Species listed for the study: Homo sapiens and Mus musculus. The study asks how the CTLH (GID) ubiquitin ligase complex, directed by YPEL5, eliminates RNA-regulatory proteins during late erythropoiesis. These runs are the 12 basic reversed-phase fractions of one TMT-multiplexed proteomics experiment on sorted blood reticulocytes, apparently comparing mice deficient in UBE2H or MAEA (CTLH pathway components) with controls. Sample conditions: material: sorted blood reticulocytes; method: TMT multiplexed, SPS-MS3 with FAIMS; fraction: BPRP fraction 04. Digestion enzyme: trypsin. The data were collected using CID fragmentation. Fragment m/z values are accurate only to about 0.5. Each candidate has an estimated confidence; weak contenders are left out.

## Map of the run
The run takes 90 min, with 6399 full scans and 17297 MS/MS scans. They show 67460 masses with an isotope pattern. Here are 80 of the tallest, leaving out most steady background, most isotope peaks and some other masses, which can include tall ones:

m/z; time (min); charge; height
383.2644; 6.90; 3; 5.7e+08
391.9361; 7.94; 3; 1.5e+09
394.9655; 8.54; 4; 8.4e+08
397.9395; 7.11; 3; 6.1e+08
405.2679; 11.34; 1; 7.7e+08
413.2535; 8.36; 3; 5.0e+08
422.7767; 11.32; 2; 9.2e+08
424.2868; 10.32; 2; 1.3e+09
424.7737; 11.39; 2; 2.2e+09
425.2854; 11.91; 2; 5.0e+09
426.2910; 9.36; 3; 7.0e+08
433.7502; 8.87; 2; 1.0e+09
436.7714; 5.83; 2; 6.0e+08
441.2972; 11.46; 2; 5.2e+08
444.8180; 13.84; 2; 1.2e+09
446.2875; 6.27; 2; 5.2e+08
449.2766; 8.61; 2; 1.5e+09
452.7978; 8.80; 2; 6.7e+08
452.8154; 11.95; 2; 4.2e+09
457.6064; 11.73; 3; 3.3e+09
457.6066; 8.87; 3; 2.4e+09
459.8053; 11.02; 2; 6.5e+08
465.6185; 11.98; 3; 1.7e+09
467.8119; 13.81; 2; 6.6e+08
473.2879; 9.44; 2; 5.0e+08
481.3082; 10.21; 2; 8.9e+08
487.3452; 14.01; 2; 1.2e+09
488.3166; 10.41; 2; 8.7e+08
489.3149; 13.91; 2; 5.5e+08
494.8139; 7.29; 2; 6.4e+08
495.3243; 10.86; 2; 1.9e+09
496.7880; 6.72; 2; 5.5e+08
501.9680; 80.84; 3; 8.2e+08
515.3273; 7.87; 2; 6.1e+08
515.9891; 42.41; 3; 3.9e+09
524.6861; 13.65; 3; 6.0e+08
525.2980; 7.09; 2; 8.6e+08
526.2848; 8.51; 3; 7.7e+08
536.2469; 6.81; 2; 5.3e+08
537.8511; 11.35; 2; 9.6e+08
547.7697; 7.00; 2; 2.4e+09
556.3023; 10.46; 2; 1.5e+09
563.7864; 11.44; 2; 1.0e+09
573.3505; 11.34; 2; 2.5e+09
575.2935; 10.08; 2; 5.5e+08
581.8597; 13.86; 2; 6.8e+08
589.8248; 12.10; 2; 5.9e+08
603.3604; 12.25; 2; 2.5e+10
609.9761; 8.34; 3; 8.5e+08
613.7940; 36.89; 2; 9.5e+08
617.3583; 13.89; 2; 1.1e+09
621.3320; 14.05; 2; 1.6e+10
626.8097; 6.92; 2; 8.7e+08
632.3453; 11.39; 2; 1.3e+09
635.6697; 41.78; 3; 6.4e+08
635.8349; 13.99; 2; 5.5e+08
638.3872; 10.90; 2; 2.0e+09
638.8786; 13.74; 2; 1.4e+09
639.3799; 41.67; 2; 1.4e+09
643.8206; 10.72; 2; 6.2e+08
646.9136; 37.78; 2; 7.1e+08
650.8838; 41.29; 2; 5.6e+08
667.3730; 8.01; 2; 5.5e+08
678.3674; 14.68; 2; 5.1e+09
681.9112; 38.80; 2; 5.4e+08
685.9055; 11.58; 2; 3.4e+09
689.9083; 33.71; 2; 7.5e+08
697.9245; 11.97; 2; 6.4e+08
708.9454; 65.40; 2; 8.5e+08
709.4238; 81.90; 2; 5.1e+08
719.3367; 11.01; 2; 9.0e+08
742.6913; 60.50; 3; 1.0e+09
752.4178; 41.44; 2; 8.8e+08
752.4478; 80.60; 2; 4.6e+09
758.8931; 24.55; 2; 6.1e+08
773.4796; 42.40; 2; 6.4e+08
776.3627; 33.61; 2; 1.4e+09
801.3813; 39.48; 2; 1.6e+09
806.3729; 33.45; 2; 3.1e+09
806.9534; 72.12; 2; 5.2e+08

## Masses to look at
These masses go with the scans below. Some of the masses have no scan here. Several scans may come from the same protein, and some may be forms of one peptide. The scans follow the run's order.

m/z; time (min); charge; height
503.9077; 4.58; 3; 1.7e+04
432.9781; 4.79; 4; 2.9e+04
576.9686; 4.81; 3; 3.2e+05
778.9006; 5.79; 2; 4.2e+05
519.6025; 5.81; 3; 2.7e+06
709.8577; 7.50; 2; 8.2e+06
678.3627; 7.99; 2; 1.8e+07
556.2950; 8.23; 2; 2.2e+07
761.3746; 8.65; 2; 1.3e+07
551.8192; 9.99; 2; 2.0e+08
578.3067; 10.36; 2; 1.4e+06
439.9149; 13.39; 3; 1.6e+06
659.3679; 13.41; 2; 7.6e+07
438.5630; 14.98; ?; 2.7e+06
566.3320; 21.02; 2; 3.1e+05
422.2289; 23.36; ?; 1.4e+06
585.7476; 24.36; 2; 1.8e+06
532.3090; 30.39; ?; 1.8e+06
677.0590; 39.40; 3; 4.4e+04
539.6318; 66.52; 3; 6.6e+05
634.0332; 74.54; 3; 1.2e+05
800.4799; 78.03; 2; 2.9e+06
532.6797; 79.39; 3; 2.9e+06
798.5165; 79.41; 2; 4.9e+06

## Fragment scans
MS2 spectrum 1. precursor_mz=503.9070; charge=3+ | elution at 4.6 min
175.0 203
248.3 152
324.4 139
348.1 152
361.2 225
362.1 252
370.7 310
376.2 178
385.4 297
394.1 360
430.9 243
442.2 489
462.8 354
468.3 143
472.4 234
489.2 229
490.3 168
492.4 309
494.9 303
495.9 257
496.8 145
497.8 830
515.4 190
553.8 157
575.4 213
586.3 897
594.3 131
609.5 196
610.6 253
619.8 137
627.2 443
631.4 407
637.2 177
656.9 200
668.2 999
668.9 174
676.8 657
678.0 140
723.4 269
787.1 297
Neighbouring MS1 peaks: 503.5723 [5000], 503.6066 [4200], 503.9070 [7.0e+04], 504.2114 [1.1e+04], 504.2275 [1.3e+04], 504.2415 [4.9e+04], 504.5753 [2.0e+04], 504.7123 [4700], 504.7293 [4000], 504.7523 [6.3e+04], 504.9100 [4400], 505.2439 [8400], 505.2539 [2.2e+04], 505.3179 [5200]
Matches:
* (tmt)-DAVAHC(cam)HEADR - 0.99
Fragment ions:
y1	175.0
y3	361.2
y5	627.2
y6	787.1
y6^2	394.1
y7^2	462.8
b4	586.3
b5	723.4
b5^2	362.1
b6^2	442.2
b8^2	575.4
b10^2	668.2
y8-H2O^2	489.2

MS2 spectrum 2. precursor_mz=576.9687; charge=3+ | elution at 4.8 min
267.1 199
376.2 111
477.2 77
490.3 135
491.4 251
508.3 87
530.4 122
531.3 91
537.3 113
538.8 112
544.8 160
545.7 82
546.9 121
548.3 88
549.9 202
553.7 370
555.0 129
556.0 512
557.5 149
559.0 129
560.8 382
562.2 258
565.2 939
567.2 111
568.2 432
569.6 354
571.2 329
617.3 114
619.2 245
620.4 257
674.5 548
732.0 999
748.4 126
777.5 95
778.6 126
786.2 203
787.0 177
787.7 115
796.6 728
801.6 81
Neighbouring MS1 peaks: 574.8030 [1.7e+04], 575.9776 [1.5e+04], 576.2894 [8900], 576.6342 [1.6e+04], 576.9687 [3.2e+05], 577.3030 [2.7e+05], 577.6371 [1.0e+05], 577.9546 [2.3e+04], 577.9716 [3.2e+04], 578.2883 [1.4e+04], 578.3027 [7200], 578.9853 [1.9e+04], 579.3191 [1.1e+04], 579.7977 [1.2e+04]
Matches:
* HEDNK(tmt)QEENK(tmt) - 0.99
Fragment ions:
y1	376.2
y2	490.3
y3	619.2
y4	748.4
y6^2	617.3
y7^2	674.5
y8^2	732.0
y9^2	796.6
b2	267.1
b6^2	491.4
b7^2	556.0
b8^2	620.4
b7-H2O^2	546.9
precursor-H2O^3	571.2

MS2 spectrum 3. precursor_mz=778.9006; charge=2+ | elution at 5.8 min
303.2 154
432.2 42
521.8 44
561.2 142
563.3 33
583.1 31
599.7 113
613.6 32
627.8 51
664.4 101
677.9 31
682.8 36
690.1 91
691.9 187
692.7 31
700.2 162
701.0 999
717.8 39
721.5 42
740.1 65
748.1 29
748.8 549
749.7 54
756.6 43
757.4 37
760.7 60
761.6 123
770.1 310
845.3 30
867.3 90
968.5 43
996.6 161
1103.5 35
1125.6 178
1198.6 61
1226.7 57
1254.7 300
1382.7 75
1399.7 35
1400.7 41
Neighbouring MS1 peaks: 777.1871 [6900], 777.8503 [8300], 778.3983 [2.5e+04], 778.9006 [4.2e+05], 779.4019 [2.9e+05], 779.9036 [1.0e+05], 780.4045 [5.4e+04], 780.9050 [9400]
Matches:
* (tmt)-EK(tmt)EEEEQR and a sodium ion in place of a proton (+21.982 Da), position not fixed by the fragments - 0.90
Fragment ions:
y2	303.2
y3	432.2
y4	561.2
y5	690.1
y7	1198.6
y7^2	599.7
b3	867.3
b4	996.6
b5	1125.6
b6	1254.7
b6^2	627.8
b7	1382.7
b7^2	691.9
a4	968.5
a6	1226.7
precursor-H2O^2	770.1

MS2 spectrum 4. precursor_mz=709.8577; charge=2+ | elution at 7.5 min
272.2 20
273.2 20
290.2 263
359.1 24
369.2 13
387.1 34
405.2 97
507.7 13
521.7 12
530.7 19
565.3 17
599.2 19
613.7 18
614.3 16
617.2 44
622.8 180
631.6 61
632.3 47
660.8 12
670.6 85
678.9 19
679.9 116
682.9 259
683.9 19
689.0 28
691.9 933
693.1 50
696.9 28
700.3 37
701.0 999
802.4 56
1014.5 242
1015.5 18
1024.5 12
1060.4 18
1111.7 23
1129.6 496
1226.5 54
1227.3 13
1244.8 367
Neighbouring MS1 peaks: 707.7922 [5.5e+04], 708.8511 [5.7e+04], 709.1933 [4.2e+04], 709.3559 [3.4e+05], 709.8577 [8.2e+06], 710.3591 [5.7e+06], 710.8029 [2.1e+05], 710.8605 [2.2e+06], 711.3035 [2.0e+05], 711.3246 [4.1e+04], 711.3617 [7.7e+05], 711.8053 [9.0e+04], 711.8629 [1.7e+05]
Matches:
* (tmt)-ESSLRPDDDR - 0.99
Fragment ions:
y2	290.2
y3	405.2
y5	617.2
b1	359.1
b5	802.4
b7	1014.5
b8	1129.6
b9	1244.8
b9^2	622.8
y2-H2O	272.2
y2-NH3	273.2
b8-H2O	1111.7
b9-H2O	1226.5
precursor-H2O^2	701.0
b7 13C	1015.5

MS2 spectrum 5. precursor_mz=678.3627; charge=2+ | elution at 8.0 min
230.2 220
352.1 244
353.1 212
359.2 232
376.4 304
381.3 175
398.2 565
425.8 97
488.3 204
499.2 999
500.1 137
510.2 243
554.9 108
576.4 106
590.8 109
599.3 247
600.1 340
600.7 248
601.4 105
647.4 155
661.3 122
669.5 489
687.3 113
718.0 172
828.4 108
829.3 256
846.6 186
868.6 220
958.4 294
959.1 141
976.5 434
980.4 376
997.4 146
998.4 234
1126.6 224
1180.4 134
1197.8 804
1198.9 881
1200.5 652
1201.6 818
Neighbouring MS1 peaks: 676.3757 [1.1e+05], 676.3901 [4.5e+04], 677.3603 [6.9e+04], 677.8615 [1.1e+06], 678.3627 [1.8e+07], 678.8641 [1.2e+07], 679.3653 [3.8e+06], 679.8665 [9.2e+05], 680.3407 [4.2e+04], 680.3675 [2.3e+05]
Matches: unassigned

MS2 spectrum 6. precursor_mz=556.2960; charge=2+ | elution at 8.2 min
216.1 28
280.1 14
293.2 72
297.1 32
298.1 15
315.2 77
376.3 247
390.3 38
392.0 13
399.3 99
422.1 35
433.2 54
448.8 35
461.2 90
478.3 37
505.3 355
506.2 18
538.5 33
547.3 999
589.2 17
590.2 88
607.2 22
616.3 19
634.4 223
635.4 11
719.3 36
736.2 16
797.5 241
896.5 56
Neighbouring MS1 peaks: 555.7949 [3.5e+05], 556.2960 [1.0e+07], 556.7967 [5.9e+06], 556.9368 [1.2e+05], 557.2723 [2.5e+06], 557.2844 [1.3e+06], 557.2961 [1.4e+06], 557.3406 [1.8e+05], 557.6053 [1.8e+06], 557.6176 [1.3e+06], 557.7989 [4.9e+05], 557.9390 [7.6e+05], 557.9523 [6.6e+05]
Matches:
* QSVYEEK(tmt) - 0.99
Fragment ions:
y1	376.3
y2	505.3
y3	634.4
y4	797.5
y4^2	399.3
y5	896.5
y5^2	448.8
b2	216.1
b3	315.2
b4	478.3
b5	607.2
y4-H2O^2	390.3
b3-H2O	297.1
b4-NH3	461.2
b5-NH3	590.2
b6-NH3	719.3
precursor-H2O^2	547.3
y2 13C	506.2
y3 13C	635.4

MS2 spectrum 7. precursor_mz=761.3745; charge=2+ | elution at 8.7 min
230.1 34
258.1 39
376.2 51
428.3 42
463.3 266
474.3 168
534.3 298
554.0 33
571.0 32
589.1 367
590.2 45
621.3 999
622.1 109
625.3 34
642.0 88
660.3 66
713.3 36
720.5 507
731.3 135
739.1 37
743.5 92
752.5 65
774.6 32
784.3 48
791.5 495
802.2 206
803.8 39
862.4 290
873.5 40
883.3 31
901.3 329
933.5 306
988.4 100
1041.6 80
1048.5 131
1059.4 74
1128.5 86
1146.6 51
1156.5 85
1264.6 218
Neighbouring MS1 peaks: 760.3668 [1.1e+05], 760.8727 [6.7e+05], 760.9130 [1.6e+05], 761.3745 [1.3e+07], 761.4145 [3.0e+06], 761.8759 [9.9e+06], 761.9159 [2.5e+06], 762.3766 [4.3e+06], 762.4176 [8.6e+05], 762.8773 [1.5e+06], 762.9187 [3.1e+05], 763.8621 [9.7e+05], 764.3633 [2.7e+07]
Matches:
* PC(cam)SEDAAAVSASK(tmt) - 0.99
Fragment ions:
y1	376.2
y2	463.3
y3	534.3
y4	621.3
y5	720.5
y6	791.5
y7	862.4
y8	933.5
y9	1048.5
y11	1264.6
b2	258.1
b4	474.3
b5	589.1
b6	660.3
b7	731.3
b8	802.2
b9	901.3
b10	988.4
b11	1059.4
b12	1146.6
y6-NH3	774.6
b5-H2O	571.0
b7-H2O	713.3
b8-H2O	784.3
b9-H2O	883.3
b12-H2O	1128.5
a2	230.1
a9	873.5
precursor-H2O^2	752.5
b5 13C	590.2

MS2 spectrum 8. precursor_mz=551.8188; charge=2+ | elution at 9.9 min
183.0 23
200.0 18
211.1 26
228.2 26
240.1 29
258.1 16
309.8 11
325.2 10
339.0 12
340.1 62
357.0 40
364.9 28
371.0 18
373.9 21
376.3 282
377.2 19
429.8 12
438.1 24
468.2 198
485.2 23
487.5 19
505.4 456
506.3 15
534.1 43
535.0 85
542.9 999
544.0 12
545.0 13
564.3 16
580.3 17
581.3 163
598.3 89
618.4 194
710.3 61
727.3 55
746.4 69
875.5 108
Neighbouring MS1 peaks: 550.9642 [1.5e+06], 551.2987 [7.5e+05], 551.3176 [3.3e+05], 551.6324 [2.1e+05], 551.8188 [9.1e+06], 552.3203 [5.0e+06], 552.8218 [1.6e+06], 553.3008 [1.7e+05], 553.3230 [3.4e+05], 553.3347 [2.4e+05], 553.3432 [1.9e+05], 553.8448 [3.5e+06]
Matches:
* QVEQLEK(tmt) - 0.99
Fragment ions:
y1	376.3
y2	505.4
y3	618.4
y4	746.4
y4^2	373.9
y5	875.5
b2	228.2
b3	357.0
b4	485.2
b5	598.3
b6	727.3
y4-H2O^2	364.9
b2-NH3	211.1
b3-NH3	340.1
b4-NH3	468.2
b5-H2O	580.3
b5-NH3	581.3
b6-NH3	710.3
precursor-H2O^2	542.9
y1 13C	377.2
y2 13C	506.3

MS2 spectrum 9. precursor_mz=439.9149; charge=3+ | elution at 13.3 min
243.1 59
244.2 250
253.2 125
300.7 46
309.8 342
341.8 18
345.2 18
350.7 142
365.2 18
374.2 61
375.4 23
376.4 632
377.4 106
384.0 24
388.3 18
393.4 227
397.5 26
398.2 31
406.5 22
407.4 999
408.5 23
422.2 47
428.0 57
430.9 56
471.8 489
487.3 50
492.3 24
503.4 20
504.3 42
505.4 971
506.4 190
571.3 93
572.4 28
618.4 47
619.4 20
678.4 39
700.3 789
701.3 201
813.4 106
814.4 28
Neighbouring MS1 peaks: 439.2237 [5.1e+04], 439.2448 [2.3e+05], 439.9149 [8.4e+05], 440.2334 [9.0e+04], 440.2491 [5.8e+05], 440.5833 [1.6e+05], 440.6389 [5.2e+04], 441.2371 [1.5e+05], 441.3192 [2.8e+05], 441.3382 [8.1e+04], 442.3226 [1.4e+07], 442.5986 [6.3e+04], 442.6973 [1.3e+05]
Matches:
* (tmt)-DPEEIEK(tmt) - 0.98
Fragment ions:
y1	376.4
y2	505.4
y2^2	253.2
y3	618.4
y3^2	309.8
y4^2	374.2
b1	345.2
b3	571.3
b4	700.3
b4^2	350.7
b5	813.4
b5^2	407.4
b6^2	471.8
b5-H2O^2	398.2
y1 13C	377.4
y2 13C	506.4
b3 13C	572.4
y3 13C	619.4
b4 13C	701.3
b5 13C	814.4

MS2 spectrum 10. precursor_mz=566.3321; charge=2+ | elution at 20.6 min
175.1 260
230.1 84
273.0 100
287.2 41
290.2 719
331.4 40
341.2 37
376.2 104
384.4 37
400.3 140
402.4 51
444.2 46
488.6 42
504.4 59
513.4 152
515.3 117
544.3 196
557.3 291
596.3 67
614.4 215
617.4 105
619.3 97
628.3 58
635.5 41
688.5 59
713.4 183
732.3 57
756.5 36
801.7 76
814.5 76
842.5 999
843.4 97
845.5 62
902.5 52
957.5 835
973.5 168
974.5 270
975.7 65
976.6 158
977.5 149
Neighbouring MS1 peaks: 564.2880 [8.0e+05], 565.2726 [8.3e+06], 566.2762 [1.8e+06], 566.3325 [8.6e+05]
Matches:
* (tmt)-GLLTVEDR - 0.99
Fragment ions:
y1	175.1
y2	290.2
y5	619.3
y6	732.3
y7	845.5
b1	287.2
b2	400.3
b3	513.4
b4	614.4
b5	713.4
b6	842.5
b7	957.5
b4-H2O	596.3
a6	814.5
precursor-H2O^2	557.3
b6 13C	843.4

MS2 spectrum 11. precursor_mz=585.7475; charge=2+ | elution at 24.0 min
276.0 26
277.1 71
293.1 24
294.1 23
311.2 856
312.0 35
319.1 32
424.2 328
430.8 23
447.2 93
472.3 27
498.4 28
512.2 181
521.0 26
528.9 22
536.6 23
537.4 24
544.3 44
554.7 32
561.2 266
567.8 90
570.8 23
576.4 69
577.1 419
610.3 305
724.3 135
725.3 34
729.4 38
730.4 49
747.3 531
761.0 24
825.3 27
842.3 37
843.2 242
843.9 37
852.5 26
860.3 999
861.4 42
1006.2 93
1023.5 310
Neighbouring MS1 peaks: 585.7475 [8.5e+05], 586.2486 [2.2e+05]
Matches: unknown

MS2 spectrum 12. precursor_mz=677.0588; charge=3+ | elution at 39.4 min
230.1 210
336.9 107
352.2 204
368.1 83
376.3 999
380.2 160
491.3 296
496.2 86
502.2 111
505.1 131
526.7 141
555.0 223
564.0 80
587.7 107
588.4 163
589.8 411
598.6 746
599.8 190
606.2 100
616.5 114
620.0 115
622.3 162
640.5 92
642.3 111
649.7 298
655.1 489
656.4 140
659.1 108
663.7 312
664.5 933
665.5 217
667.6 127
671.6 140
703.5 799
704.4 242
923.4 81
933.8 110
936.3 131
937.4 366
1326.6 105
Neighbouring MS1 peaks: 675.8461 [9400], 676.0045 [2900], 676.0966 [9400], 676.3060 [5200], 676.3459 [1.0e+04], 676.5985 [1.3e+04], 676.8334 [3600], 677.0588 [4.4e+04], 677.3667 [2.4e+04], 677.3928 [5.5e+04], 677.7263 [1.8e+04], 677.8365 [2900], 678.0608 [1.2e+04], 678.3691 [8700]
Matches:
* (tmt)-K(tmt)TVSFSSMPTEK(tmt) - 0.99
Fragment ions:
y1	376.3
y3	606.2
y4	703.5
y4^2	352.2
y7^2	505.1
y9^2	622.3
b1	587.7
b6^2	555.0
b7^2	598.6
b8	1326.6
b8^2	663.7
y3-H2O	588.4
b8-H2O^2	655.1
b7-H2O^2 or b7-NH3^2	589.8
y10^2 or b2-NH3	671.6
y4 13C	704.4

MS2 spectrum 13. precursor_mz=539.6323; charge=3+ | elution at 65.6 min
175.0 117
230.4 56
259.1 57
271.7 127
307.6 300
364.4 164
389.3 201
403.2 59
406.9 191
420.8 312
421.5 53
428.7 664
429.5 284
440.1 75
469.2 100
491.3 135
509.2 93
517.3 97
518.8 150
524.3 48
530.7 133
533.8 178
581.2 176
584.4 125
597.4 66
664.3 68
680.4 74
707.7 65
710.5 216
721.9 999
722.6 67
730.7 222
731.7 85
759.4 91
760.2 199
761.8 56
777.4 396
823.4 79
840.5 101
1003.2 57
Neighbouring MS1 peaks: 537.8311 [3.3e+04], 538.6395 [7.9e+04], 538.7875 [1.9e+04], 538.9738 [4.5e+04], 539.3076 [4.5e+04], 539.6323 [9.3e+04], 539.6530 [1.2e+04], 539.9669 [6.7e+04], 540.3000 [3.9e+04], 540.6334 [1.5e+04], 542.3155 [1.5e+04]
Matches:
* (tmt)-IRDLLPVMC(cam)DR - 0.99
Fragment ions:
y1	175.0
y4	581.2
y5	680.4
y6	777.4
y6^2	389.3
y8	1003.2
b3^2	307.6
b4^2	364.4
b5	840.5
b5^2	420.8
b6^2	469.2
b7^2	518.8
b8^2	584.4
b9^2	664.3
b10^2	721.9
y6-NH3	760.2
b3-NH3	597.4
b4-NH3	710.5
b5-NH3	823.4
precursor-H2O^3	533.8

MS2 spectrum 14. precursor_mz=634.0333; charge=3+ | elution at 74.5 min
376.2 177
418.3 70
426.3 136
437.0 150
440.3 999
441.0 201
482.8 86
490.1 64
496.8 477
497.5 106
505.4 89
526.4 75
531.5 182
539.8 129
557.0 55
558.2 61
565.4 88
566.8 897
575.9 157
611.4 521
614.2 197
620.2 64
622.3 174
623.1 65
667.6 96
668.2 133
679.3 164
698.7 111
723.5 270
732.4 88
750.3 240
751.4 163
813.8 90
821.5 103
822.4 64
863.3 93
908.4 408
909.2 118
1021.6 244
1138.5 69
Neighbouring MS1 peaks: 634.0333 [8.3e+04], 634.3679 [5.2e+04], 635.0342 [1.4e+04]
Matches:
* (tmt)-IHTGLQLSAALEYVR - 0.99
Fragment ions:
y5	679.3
y6	750.3
y7	821.5
y8	908.4
y9	1021.6
b6^2	440.3
b7^2	496.8
b9^2	575.9
b10^2	611.4
b11^2	668.2
b13^2	813.8
b14^2	863.3
b4-H2O	620.2
b12-H2O^2	723.5
b5^2 or y6^2	376.2
b12^2 or y6-H2O	732.4
y7 13C	822.4

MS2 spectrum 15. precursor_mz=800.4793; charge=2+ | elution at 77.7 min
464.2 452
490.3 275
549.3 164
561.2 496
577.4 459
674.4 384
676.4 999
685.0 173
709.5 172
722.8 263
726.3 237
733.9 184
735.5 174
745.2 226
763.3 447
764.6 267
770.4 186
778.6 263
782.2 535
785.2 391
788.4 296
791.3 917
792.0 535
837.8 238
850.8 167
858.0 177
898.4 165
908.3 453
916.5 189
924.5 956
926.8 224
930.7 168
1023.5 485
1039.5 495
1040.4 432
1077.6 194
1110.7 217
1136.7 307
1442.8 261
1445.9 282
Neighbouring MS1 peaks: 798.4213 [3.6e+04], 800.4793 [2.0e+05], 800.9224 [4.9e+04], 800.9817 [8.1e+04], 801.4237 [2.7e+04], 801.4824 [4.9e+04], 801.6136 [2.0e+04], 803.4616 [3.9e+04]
Matches:
* (tmt)-SFLVSYIANK(tmt) - 0.99
Fragment ions:
y2	490.3
y3	561.2
y4	674.4
y6	924.5
y7	1023.5
y8	1136.7
b2	464.2
b3	577.4
b4	676.4
b5	763.3
b7	1039.5
b8	1110.7
a3	549.3
precursor-H2O^2	791.3

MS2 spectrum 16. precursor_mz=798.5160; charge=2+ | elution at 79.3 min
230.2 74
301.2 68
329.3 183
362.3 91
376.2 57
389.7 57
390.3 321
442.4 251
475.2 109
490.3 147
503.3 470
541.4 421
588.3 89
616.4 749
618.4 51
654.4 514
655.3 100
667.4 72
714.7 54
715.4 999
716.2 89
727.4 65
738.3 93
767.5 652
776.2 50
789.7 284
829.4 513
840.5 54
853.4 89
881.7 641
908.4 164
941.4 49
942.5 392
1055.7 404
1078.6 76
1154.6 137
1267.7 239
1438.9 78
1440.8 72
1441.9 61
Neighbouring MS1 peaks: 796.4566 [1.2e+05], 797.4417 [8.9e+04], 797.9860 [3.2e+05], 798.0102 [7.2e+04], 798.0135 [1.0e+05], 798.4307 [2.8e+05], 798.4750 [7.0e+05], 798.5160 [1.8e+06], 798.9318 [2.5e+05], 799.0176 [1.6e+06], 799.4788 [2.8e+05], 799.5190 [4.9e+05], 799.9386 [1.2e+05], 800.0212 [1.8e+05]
Matches:
* (tmt)-VLVLLNPQGGK(tmt) - 0.99
Fragment ions:
y1	376.2
y3	490.3
y4	618.4
y5	715.4
y6	829.4
y7	942.5
y8	1055.7
y9	1154.6
y10	1267.7
b1	329.3
b2	442.4
b3	541.4
b4	654.4
b5	767.5
b6	881.7
a1	301.2
precursor-H2O^2	789.7
b4 13C	655.3

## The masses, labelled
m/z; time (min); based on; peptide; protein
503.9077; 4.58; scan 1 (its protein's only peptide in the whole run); (tmt)-DAVAHC(cam)HEADR; Ranbp2 (rests on one peptide)
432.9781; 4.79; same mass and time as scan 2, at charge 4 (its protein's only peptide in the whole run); HEDNK(tmt)QEENK(tmt); FLG of Homo sapiens, a contaminant (rests on one peptide)
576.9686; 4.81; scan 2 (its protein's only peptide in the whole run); HEDNK(tmt)QEENK(tmt); FLG of Homo sapiens, a contaminant (rests on one peptide)
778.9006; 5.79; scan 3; (tmt)-EK(tmt)EEEEQR + a sodium ion in place of a proton (+21.982 Da) (site open); Eif3a
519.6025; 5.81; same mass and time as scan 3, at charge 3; (tmt)-EK(tmt)EEEEQR with a sodium ion in place of a proton (+21.982 Da) (unlocalised); Eif3a
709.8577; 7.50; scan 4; (tmt)-ESSLRPDDDR; Eif3a
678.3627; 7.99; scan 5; unknown; -
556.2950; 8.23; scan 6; QSVYEEK(tmt); Eif3a
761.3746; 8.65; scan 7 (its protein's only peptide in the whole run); PC(cam)SEDAAAVSASK(tmt); Dut (rests on one peptide)
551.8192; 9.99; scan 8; QVEQLEK(tmt); Eif3a
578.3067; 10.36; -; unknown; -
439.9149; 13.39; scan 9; (tmt)-DPEEIEK(tmt); Rpsa (or a close relative)
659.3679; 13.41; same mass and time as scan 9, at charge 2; (tmt)-DPEEIEK(tmt); Rpsa (or a close relative)
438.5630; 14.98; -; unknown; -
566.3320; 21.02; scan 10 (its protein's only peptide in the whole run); (tmt)-GLLTVEDR; Ifih1 (rests on one peptide)
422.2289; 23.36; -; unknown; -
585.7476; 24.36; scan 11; unknown; -
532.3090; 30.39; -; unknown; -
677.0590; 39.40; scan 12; (tmt)-K(tmt)TVSFSSMPTEK(tmt); Plcl2
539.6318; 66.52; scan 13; (tmt)-IRDLLPVMC(cam)DR; Usp7
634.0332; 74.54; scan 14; (tmt)-IHTGLQLSAALEYVR; Qars1
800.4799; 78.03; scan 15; (tmt)-SFLVSYIANK(tmt); Qars1
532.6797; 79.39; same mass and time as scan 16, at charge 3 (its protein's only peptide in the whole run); (tmt)-VLVLLNPQGGK(tmt); Sphk1 (rests on one peptide)
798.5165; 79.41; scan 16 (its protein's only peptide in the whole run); (tmt)-VLVLLNPQGGK(tmt); Sphk1 (rests on one peptide)

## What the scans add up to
- Scans 3, 4, 6 and 8: 4 peptides of Eukaryotic translation initiation factor 3 subunit A (Eif3a, P23116). These scans cover residues 673-679, 769-775, 809-816 and 947-956 of its 1344 residues.
- Scans 14 and 15: 2 peptides of Glutamine--tRNA ligase (Qars1, Q8BML9). These scans cover residues 70-79 and 81-95 of its 775 residues.